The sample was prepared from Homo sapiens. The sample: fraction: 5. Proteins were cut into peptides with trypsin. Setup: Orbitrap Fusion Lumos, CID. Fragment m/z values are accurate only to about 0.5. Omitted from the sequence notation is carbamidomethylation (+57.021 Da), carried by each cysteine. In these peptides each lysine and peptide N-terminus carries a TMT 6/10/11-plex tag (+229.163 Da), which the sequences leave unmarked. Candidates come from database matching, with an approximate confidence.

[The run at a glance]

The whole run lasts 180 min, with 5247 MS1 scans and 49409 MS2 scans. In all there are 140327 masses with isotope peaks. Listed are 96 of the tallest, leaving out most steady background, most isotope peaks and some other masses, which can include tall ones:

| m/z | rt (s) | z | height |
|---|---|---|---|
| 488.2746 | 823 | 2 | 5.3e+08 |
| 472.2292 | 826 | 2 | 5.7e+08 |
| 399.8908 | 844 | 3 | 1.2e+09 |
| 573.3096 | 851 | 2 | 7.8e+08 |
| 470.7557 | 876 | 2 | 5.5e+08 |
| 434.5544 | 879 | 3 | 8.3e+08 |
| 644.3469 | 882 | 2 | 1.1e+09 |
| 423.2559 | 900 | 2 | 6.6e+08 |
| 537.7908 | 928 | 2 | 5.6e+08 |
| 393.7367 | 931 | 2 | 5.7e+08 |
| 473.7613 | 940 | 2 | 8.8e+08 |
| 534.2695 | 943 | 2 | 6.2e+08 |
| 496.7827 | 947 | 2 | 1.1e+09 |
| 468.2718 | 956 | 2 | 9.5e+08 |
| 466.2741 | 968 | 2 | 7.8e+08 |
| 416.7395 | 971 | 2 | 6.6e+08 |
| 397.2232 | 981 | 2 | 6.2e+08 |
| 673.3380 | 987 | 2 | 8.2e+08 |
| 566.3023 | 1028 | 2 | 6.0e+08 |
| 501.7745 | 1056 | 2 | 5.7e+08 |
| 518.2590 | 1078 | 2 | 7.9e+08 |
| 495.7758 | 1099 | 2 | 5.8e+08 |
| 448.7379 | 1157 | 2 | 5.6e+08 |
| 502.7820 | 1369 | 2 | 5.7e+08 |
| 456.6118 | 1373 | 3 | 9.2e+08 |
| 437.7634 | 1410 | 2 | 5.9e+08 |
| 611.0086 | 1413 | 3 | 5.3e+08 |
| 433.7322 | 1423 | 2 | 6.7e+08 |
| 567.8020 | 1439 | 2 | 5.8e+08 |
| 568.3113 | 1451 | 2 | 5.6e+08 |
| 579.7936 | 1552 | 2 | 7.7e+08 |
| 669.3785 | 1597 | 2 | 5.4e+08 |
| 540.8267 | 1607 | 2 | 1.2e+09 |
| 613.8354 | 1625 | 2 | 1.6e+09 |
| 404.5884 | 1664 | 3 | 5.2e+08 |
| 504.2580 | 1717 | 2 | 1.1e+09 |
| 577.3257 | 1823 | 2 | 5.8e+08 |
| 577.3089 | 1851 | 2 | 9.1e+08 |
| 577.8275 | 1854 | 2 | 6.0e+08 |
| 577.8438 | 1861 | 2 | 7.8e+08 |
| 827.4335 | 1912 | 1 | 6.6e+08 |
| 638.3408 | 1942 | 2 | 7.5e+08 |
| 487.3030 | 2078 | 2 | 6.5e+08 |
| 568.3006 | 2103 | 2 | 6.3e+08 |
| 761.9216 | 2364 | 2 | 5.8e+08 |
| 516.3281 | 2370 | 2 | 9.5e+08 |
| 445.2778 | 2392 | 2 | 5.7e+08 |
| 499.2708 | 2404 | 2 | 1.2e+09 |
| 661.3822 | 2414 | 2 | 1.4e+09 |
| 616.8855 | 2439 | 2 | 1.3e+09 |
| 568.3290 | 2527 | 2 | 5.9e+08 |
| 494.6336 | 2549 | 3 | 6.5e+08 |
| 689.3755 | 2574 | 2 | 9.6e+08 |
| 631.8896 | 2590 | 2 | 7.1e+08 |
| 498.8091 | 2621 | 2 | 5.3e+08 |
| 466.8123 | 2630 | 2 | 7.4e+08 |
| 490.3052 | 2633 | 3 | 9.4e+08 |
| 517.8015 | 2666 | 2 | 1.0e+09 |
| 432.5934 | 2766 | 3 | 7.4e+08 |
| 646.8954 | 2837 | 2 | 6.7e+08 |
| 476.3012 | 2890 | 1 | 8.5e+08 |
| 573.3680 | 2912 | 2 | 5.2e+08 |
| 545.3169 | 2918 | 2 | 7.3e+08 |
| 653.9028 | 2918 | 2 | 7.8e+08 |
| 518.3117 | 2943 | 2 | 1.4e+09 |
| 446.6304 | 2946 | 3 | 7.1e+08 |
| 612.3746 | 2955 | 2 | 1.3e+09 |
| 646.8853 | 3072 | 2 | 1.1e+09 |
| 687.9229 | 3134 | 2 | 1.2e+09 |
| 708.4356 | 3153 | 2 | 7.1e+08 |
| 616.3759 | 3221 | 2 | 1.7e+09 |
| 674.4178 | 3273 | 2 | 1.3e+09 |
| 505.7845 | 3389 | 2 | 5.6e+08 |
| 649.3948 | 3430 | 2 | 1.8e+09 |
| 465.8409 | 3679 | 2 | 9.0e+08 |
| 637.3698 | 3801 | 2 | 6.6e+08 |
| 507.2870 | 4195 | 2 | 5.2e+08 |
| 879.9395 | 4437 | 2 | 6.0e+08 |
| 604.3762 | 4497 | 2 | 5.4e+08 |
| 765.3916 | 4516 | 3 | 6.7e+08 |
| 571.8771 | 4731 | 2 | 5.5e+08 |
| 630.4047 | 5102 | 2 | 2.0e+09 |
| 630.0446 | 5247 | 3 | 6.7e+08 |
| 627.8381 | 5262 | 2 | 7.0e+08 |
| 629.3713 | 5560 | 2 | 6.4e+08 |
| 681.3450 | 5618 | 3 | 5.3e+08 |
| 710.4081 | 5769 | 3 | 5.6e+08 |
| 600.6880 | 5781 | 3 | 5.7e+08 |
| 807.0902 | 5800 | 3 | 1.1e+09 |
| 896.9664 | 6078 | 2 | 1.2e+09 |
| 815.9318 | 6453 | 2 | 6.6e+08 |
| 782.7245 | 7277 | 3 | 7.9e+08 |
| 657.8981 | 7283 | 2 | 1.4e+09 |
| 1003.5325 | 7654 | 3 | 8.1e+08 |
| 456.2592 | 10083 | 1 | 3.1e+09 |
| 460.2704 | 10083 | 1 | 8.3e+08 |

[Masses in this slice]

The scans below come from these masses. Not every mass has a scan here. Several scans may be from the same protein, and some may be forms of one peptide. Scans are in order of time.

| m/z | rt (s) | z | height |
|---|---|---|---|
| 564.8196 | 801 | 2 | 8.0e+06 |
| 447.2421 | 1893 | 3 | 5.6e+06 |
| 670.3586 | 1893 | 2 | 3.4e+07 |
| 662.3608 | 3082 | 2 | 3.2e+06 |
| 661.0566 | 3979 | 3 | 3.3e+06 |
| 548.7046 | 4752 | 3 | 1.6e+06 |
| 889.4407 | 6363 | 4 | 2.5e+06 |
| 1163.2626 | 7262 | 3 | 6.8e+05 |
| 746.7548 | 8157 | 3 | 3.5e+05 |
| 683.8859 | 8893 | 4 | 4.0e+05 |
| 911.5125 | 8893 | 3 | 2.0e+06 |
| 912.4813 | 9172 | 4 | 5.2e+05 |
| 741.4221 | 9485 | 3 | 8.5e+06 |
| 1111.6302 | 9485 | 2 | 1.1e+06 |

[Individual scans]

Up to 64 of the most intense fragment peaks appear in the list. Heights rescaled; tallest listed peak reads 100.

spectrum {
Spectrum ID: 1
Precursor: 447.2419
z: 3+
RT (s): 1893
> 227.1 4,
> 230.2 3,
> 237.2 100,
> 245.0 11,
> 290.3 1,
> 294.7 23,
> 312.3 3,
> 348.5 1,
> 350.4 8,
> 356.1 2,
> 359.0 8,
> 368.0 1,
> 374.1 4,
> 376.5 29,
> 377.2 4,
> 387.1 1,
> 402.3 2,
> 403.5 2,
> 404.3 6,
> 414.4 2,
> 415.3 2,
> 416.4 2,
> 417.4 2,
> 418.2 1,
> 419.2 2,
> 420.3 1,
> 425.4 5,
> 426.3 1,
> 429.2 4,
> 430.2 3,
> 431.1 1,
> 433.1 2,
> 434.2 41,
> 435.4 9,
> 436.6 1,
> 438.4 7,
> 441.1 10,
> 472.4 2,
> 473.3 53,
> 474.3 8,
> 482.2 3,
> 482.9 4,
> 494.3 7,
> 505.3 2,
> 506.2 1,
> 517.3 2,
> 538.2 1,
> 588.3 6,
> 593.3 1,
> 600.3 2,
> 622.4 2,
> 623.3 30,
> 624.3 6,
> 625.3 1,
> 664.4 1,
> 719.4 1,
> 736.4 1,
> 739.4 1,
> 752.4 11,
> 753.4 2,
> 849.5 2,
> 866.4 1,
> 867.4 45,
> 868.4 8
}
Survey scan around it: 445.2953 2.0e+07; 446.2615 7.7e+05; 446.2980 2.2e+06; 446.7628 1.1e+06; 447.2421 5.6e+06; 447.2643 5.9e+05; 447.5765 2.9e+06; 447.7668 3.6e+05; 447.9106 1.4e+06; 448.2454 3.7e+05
Fragment assignments: 237.2 = y2^2+; 294.7 = y3^2+; 376.5 = y1 or b4^2+; 434.2 = b5^2+; 473.3 = y2; 474.3 = y2 13C; 482.9 = b6^2+; 494.3 = b2; 588.3 = y3; 623.3 = b3; 624.3 = b3 13C; 752.4 = b4; 753.4 = b4 13C; 867.4 = b5; 868.4 = b5 13C
Proposed peptide: TYEEDPK
Posterior probability: 0.99
Next best: none in contention
Protein: ATP-dependent RNA helicase DHX29 (DHX29, Q7Z478)

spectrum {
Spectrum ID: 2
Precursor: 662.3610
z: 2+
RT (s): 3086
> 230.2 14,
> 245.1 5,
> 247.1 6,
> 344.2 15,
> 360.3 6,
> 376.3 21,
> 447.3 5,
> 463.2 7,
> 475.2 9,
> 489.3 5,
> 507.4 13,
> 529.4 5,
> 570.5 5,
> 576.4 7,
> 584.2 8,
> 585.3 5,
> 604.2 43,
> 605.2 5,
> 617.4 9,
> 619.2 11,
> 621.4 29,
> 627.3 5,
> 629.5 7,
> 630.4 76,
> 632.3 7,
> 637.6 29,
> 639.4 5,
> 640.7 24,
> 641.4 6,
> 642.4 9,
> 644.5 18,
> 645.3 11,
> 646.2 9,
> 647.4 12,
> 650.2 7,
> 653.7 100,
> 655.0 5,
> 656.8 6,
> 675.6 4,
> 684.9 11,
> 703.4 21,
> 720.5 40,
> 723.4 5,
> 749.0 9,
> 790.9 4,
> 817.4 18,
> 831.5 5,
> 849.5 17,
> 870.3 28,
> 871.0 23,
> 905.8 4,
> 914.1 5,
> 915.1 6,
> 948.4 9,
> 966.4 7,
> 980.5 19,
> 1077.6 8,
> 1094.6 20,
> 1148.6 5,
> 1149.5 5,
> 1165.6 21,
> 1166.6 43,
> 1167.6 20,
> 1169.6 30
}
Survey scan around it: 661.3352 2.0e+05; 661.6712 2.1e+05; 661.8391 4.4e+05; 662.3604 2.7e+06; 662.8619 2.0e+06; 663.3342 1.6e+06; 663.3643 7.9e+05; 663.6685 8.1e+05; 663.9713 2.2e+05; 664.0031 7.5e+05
Fragment assignments: 344.2 = b1; 376.3 = y1; 447.3 = a2; 475.2 = b2; 489.3 = y2-H2O; 507.4 = y2; 576.4 = a3; 604.2 = b3; 605.2 = b3 13C; 621.4 = y3; 653.7 = prec-H2O^2+; 703.4 = b4; 720.5 = y4; 817.4 = b5; 831.5 = y5-H2O; 849.5 = y5; 948.4 = b6; 980.5 = y6
Proposed peptide: NMEVNMK
Posterior probability: 0.99
Next best: none in contention
Protein: ATP-dependent RNA helicase DHX29 (DHX29, Q7Z478)

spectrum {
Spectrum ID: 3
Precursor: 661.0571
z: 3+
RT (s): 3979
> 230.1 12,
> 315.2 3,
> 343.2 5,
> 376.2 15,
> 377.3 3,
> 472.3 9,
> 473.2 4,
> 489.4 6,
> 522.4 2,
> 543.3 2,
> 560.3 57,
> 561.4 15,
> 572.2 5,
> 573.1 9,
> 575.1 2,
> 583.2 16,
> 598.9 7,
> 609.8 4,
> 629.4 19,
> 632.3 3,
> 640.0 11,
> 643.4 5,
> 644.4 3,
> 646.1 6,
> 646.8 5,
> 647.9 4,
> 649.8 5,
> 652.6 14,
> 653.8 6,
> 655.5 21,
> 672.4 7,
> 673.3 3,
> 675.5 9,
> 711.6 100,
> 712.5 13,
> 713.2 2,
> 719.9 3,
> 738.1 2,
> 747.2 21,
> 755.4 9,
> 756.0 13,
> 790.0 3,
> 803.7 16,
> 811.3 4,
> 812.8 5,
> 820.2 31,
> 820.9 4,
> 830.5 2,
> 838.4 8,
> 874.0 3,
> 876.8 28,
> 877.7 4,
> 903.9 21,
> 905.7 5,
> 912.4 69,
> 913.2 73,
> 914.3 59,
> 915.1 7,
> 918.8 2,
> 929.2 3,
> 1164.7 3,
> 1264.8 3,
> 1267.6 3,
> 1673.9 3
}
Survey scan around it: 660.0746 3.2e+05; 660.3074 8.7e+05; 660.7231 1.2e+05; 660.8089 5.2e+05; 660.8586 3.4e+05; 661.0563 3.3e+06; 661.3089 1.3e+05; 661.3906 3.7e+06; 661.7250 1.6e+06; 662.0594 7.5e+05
Fragment assignments: 315.2 = a1; 343.2 = b1; 376.2 = y1; 377.3 = y1 13C; 472.3 = b2 or y2-NH3; 489.4 = y2; 543.3 = b3; 560.3 = y3; 561.4 = y3 13C; 572.2 = b6^2+; 655.5 = y7^2+; 672.4 = b4; 673.3 = b4 13C; 675.5 = y4; 711.6 = b8^2+; 719.9 = y8^2+; 747.2 = b9^2+; 755.4 = y9^2+; 803.7 = b10^2+; 820.2 = y10^2+; 838.4 = y5
Proposed peptide: IEAENKYDAIK
Posterior probability: 0.99
Next best: none in contention
Protein: Structural maintenance of chromosomes protein 6 (SMC6, Q96SB8)

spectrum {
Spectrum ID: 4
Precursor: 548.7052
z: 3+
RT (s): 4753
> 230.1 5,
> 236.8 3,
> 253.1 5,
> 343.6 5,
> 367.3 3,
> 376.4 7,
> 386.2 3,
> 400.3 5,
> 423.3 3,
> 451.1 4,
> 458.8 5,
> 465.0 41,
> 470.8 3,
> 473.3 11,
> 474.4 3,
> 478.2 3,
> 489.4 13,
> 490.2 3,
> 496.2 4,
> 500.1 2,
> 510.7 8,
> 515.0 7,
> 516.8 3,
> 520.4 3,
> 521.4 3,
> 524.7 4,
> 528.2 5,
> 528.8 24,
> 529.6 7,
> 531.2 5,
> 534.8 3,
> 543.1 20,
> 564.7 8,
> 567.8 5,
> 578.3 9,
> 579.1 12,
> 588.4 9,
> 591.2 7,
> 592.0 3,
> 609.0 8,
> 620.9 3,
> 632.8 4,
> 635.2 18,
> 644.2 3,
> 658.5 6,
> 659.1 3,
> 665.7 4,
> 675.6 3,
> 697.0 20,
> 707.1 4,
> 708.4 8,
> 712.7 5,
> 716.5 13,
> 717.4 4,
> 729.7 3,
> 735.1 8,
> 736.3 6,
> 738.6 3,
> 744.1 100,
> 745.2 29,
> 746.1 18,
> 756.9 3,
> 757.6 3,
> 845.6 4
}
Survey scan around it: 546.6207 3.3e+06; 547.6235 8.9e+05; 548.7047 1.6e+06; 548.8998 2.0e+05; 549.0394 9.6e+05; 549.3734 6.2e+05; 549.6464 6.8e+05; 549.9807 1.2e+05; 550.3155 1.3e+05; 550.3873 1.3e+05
Fragment assignments: 376.4 = y1; 465.0 = b4^2+; 489.4 = y2; 490.2 = y2 13C; 528.8 = b5^2+; 543.1 = prec-H2O^3+; 578.3 = b6^2+; 588.4 = y3; 635.2 = b7^2+; 716.5 = y4; 717.4 = y4 13C; 845.6 = y5
Proposed peptide: VKLEQVLK
Posterior probability: 0.99
Next best: none in contention
Protein: Tetratricopeptide repeat protein 7A (TTC7A, Q9ULT0)

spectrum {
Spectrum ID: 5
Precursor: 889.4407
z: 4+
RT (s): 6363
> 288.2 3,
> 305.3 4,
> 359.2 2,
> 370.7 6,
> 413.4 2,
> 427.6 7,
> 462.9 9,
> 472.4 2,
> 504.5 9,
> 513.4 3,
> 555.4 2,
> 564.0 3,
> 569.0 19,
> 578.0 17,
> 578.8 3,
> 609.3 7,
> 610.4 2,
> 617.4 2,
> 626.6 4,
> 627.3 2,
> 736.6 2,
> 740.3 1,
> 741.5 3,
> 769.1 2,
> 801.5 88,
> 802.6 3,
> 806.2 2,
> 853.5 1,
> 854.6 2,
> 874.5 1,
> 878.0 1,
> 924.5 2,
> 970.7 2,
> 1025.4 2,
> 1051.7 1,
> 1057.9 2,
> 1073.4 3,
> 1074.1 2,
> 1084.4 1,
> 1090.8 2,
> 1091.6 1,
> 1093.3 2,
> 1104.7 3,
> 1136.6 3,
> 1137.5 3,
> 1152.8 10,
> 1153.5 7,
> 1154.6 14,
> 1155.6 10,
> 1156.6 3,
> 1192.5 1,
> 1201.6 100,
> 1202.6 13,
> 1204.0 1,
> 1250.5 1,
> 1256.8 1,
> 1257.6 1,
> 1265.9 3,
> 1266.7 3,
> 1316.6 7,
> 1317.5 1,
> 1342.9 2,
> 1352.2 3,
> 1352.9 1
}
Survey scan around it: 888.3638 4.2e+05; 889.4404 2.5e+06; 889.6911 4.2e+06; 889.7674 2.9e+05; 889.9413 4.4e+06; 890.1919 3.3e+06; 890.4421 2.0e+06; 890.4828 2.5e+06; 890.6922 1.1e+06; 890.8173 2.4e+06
Fragment assignments: 288.2 = y2; 305.3 = b3^2+; 359.2 = b1; 370.7 = b4^2+; 462.9 = b6^2+; 504.5 = b7-H2O^2+; 513.4 = b7^2+; 569.0 = b8-H2O^2+; 578.0 = b8^2+; 609.3 = b3; 610.4 = b3 13C; 626.6 = b9^2+; 801.5 = y18^3+; 924.5 = b6; 1136.6 = b8-H2O; 1137.5 = b8-H2O 13C; 1152.8 = y17^2+; 1153.5 = b18^2+; 1154.6 = b8; 1155.6 = b8 13C; 1265.9 = y19^2+
Proposed peptide: ELHMLATEPPPGITCWQDKDQMDDLR
Posterior probability: 0.99
Next best: none in contention
Protein: Ubiquitin-conjugating enzyme E2 T (UBE2T, Q9NPD8)

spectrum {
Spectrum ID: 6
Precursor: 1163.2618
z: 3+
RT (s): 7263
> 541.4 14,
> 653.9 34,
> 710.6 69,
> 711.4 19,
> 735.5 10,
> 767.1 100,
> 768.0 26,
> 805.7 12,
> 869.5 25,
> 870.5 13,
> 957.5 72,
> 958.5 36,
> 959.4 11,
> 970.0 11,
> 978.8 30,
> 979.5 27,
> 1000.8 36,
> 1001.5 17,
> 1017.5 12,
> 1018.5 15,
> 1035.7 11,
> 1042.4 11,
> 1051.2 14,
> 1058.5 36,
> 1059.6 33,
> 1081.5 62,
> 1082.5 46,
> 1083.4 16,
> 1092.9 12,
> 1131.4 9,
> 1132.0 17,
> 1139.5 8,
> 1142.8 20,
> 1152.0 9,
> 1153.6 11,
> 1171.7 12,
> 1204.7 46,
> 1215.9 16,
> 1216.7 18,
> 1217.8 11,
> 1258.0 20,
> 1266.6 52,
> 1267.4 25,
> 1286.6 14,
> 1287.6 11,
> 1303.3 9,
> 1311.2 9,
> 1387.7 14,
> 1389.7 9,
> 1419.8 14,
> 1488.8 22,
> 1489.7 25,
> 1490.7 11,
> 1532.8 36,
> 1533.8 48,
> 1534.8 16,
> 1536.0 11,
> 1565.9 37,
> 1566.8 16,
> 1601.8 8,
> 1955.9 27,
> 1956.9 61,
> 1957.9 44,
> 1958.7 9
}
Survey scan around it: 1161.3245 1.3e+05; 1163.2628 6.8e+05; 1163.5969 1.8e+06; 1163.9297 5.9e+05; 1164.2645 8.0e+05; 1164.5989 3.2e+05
Fragment assignments: 541.4 = b7^2+; 653.9 = b9^2+; 710.6 = b10^2+; 767.1 = b11^2+; 869.5 = b5; 870.5 = b5 13C; 957.5 = y8; 958.5 = y8 13C; 978.8 = y17^2+; 1000.8 = b15^2+; 1051.2 = b16^2+; 1058.5 = y9; 1081.5 = b7; 1082.5 = b7 13C; 1153.6 = y10-H2O; 1171.7 = y10; 1215.9 = b19^2+; 1266.6 = b20^2+; 1286.6 = y11; 1287.6 = y11 13C; 1387.7 = y12; 1419.8 = b10; 1488.8 = y13; 1489.7 = y13 13C; 1532.8 = b11; 1601.8 = y14; 1955.9 = y17
Proposed peptide: M[Oxidation]QHLNPDPQLIPEQITTDITPECLVSPR
Posterior probability: 0.90
Next best: none in contention
Protein: Fermitin family homolog 2 (FERMT2, Q96AC1)

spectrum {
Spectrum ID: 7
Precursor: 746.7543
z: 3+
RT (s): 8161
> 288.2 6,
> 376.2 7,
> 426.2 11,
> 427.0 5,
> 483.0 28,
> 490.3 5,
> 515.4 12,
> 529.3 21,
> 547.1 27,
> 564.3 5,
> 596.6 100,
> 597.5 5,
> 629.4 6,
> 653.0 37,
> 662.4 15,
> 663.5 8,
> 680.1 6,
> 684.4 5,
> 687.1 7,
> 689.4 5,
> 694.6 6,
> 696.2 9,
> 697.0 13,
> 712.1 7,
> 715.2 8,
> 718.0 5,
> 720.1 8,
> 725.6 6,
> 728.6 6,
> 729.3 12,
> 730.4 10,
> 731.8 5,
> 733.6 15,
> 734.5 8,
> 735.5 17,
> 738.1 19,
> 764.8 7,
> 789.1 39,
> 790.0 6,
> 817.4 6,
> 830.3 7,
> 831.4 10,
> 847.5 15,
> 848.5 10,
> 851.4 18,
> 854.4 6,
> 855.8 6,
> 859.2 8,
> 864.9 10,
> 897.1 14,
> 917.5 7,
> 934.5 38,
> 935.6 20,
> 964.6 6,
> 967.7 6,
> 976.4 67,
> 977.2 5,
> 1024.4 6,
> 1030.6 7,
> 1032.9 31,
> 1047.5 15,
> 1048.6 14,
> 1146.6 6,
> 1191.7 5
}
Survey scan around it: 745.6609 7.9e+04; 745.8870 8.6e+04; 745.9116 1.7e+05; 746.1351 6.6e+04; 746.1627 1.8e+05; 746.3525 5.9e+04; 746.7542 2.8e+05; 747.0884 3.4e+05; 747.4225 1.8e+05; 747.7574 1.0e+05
Fragment assignments: 288.2 = y2; 426.2 = b6^2+; 483.0 = b7^2+; 515.4 = y4; 529.3 = b3; 596.6 = b9^2+; 653.0 = b10^2+; 662.4 = y5; 663.5 = y5 13C; 694.6 = y12^2+; 696.2 = b11^2+; 733.6 = y6; 734.5 = y6 13C; 789.1 = b13^2+; 847.5 = y7; 848.5 = y7 13C; 851.4 = b6; 917.5 = y8-NH3; 934.5 = y8; 935.6 = y8 13C; 964.6 = b7; 976.4 = b16^2+; 1032.9 = b17^2+; 1047.5 = y9; 1146.6 = y10; 1191.7 = b9
Proposed peptide: ALDPPQLQVISNAM[Oxidation]NLLR
Posterior probability: 0.99
Next best: none in contention
Protein: ATP-dependent RNA helicase DHX29 (DHX29, Q7Z478)

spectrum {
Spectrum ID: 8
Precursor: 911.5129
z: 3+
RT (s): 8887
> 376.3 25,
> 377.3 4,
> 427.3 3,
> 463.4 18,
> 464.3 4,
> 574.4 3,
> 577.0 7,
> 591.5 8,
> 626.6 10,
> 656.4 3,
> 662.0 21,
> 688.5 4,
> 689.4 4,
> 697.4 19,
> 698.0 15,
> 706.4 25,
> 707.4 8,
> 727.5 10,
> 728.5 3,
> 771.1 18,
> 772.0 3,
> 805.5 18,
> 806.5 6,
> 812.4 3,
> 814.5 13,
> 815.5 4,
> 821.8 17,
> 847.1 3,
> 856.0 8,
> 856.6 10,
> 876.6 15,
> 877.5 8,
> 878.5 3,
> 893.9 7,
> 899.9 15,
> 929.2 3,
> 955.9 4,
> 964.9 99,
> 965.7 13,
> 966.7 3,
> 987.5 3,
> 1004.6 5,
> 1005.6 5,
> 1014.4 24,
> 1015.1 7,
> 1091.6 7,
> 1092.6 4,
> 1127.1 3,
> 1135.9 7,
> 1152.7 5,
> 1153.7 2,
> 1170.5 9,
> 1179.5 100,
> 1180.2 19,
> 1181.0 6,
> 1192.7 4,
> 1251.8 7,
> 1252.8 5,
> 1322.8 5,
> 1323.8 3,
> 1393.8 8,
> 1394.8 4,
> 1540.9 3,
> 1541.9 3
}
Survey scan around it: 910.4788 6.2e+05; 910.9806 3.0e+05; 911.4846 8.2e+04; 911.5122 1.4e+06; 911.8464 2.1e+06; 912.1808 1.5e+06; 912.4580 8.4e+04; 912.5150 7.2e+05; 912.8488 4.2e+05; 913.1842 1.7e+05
Fragment assignments: 376.3 = y1; 377.3 = y1 13C; 463.4 = y2; 464.3 = y2 13C; 574.4 = y3-NH3; 591.5 = y3; 626.6 = b10^2+; 656.4 = b4; 662.0 = b11^2+; 706.4 = y4; 707.4 = y4 13C; 727.5 = b5; 728.5 = b5 13C; 771.1 = b13^2+; 805.5 = y5; 806.5 = y5 13C; 814.5 = b6; 815.5 = b6 13C; 821.8 = b14^2+; 856.0 = b15-H2O^2+; 876.6 = y6; 877.5 = y6 13C; 929.2 = b16^2+; 964.9 = b17^2+; 1004.6 = y7; 1014.4 = b18^2+; 1091.6 = y8; 1092.6 = y8 13C; 1152.7 = b9; 1153.7 = b9 13C; 1179.5 = b21^2+; 1192.7 = y9; 1251.8 = b10; 1252.8 = b10 13C; 1322.8 = b11; 1323.8 = b11 13C; 1393.8 = b12; 1394.8 = b12 13C; 1540.9 = b13; 1541.9 = b13 13C
Proposed peptide: LEALASPQIVAAFTSQAVDQSK
Posterior probability: 0.99
Next best: none in contention
Protein: Conserved oligomeric Golgi complex subunit 7 (COG7, P83436)

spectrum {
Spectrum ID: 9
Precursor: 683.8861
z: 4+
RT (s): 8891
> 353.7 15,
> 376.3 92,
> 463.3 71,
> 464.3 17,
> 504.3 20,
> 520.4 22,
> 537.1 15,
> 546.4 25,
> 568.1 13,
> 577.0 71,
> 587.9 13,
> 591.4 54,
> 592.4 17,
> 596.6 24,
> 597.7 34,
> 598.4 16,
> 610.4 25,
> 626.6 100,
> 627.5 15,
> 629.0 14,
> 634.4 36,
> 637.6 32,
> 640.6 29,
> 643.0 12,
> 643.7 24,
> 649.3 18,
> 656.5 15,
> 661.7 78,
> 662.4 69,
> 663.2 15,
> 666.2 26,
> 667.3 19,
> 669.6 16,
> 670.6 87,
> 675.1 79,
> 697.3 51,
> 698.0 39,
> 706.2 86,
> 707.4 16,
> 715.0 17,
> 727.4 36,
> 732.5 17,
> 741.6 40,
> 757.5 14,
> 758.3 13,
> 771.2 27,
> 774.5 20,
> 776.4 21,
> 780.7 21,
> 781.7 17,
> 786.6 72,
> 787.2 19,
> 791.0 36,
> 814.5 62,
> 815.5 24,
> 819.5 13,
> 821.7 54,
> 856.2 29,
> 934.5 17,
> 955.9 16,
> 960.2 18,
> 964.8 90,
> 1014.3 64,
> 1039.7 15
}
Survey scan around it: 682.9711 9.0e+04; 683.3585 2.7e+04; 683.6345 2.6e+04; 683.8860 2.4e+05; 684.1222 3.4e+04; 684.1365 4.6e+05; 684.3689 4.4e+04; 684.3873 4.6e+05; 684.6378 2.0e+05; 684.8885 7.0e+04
Same neutral mass as scan 8, at another charge and at about the same time. The peaks in common include that scan's b11^2+, b13^2+, b14^2+, b17^2+, b18^2+, y1, y2 and y3.
Fragment assignments: 353.7 = y4^2+; 376.3 = y1; 463.3 = y2; 464.3 = y2 13C; 546.4 = y8^2+; 591.4 = y3; 592.4 = y3 13C; 656.5 = b4; 661.7 = b11^2+; 670.6 = y10^2+; 706.2 = y4 or y11^2+; 727.4 = b5; 741.6 = y12^2+; 771.2 = b13^2+; 791.0 = y13^2+; 814.5 = b6; 815.5 = b6 13C; 821.7 = b14^2+; 960.2 = y16^2+; 964.8 = b17^2+; 1014.3 = b18^2+; 1039.7 = b8
Proposed peptide: LEALASPQIVAAFTSQAVDQSK
Posterior probability: 0.99
Next best: none in contention
Protein: Conserved oligomeric Golgi complex subunit 7 (COG7, P83436)

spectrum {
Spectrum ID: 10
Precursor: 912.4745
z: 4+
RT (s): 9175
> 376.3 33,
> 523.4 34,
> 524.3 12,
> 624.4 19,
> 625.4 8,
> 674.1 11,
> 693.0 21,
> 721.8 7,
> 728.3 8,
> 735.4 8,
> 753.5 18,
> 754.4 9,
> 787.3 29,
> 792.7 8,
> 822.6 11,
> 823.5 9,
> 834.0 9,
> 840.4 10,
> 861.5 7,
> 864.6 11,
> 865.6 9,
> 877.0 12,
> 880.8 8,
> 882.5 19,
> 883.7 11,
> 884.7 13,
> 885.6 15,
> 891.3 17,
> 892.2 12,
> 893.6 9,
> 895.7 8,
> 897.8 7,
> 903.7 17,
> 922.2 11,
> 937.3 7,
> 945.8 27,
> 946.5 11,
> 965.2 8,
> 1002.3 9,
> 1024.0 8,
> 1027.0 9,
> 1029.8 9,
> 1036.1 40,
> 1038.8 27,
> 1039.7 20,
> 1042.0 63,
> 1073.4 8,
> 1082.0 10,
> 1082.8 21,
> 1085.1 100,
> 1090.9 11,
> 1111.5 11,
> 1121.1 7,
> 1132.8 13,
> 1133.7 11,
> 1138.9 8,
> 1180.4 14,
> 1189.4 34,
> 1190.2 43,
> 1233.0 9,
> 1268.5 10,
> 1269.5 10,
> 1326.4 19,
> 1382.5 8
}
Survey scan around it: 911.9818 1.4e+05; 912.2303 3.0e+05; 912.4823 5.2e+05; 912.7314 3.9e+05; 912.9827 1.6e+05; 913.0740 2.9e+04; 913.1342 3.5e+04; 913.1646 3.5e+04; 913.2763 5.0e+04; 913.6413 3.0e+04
Fragment assignments: 376.3 = y1; 523.4 = y2; 524.3 = y2 13C; 624.4 = y3; 625.4 = y3 13C; 753.5 = y4; 754.4 = y4 13C; 882.5 = y5; 1082.8 = b15^2+; 1090.9 = y25^3+; 1189.4 = b17^2+; 1326.4 = b20^2+ or y19-H2O^2+
Proposed peptide: M[Oxidation]Q[Deamidated]LAAESLQEADKWSTLSADIEETFK with an M+1 precursor
Posterior probability: 0.60
Next best: M[Oxidation]QLAAESLQ[Deamidated]EADKWSTLSADIEETFK with an M+1 precursor [0.30]
Protein: Conserved oligomeric Golgi complex subunit 7 (COG7, P83436)

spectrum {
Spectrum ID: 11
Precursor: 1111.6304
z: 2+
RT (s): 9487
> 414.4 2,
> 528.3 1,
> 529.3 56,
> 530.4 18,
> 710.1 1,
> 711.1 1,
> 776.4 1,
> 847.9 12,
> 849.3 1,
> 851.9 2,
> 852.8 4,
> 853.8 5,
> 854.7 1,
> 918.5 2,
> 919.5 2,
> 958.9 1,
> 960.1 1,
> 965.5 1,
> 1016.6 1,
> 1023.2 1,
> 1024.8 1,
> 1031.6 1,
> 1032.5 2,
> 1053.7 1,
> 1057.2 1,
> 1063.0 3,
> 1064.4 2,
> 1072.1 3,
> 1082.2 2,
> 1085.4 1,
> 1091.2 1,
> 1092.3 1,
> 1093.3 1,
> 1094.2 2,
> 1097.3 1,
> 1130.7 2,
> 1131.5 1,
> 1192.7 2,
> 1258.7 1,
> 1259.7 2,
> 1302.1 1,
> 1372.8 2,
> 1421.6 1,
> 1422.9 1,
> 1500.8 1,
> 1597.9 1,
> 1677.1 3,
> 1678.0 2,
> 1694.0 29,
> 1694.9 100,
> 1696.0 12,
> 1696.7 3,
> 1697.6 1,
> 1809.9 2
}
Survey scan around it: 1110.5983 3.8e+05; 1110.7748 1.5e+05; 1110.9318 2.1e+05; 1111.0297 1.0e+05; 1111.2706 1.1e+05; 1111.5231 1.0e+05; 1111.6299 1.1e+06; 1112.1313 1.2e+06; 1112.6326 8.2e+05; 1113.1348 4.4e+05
Fragment assignments: 414.4 = b2; 529.3 = b3; 530.4 = b3 13C; 847.9 = y15^2+; 918.5 = y8; 1677.1 = y15-NH3; 1678.0 = y15-NH3 13C; 1694.0 = y15
Proposed peptide: ALDPPQLQVISNAMNLLR
Posterior probability: 0.90
Next best: none in contention
Protein: ATP-dependent RNA helicase DHX29 (DHX29, Q7Z478)

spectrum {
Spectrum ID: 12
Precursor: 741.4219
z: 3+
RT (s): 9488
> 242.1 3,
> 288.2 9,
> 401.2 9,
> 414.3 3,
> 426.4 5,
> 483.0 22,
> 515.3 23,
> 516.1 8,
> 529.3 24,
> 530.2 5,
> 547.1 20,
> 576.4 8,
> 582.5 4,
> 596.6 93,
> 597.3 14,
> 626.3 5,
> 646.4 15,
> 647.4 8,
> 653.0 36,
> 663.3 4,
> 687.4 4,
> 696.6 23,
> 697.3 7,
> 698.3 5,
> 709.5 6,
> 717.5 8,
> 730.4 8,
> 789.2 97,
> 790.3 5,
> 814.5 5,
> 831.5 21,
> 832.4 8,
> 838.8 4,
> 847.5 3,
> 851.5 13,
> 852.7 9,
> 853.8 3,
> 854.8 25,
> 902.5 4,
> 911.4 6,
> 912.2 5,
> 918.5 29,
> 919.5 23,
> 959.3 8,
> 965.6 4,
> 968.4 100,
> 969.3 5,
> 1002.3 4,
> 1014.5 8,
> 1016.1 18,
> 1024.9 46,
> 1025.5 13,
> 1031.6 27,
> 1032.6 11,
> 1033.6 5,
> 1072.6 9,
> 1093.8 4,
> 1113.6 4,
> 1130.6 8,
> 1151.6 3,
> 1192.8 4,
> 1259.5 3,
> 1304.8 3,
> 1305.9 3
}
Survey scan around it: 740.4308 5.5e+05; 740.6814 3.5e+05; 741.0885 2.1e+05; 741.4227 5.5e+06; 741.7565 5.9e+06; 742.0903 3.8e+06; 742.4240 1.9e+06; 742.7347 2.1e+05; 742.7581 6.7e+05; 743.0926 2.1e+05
Same neutral mass as scan 11, in a different charge state and at about the same time. The peaks in common include scan 11's b2, b3, y8 and y15^2+.
Fragment assignments: 288.2 = y2; 401.2 = y3; 414.3 = b2; 483.0 = b7^2+; 515.3 = y4; 529.3 = b3; 530.2 = b3 13C; 596.6 = b9^2+; 626.3 = b4; 646.4 = y5; 647.4 = y5 13C; 653.0 = b10^2+; 687.4 = b11-H2O^2+; 696.6 = b11^2+; 717.5 = y6; 789.2 = b13^2+; 814.5 = y7-NH3; 831.5 = y7; 832.4 = y7 13C; 847.5 = y15^2+; 851.5 = b6; 854.8 = b14^2+; 902.5 = b15-H2O^2+; 918.5 = y8; 968.4 = b16^2+; 1014.5 = y9-NH3; 1024.9 = b17^2+; 1031.6 = y9; 1032.6 = y9 13C; 1113.6 = y10-NH3; 1130.6 = y10; 1304.8 = b10; 1305.9 = b10 13C
Proposed peptide: ALDPPQLQVISNAMNLLR
Posterior probability: 0.99
Next best: none in contention
Protein: ATP-dependent RNA helicase DHX29 (DHX29, Q7Z478)

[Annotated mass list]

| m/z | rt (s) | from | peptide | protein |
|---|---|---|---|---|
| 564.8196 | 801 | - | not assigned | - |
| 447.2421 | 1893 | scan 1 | TYEEDPK | DHX29 |
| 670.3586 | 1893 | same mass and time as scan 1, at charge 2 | TYEEDPK | DHX29 |
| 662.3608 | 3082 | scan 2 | NMEVNMK | DHX29 |
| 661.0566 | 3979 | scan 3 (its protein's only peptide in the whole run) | IEAENKYDAIK | SMC6 (rests on one peptide) |
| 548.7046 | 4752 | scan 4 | VKLEQVLK | TTC7A |
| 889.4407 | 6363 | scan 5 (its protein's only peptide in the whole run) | ELHMLATEPPPGITCWQDKDQMDDLR | UBE2T (rests on one peptide) |
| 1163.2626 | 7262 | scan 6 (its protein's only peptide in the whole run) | M[Oxidation]QHLNPDPQLIPEQITTDITPECLVSPR | FERMT2 (rests on one peptide) |
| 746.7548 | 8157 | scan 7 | ALDPPQLQVISNAM[Oxidation]NLLR | DHX29 |
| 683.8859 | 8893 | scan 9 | LEALASPQIVAAFTSQAVDQSK | COG7 |
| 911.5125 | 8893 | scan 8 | LEALASPQIVAAFTSQAVDQSK | COG7 |
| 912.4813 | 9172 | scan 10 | M[Oxidation]Q[Deamidated]LAAESLQEADKWSTLSADIEETFK with an M+1 precursor (uncertain) | COG7 |
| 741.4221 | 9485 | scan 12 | ALDPPQLQVISNAMNLLR | DHX29 |
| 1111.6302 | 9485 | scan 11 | ALDPPQLQVISNAMNLLR | DHX29 |

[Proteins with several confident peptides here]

- Scans 1, 2, 7, 11 and 12: 3 peptides of ATP-dependent RNA helicase DHX29 (DHX29, Q7Z478). These scans cover residues 209-215, 224-230 and 1037-1054 of its 1369 residues.
- Scans 8, 9 and 10: 2 peptides of Conserved oligomeric Golgi complex subunit 7 (COG7, P83436). These scans cover residues 118-143 and 184-205 of its 770 residues.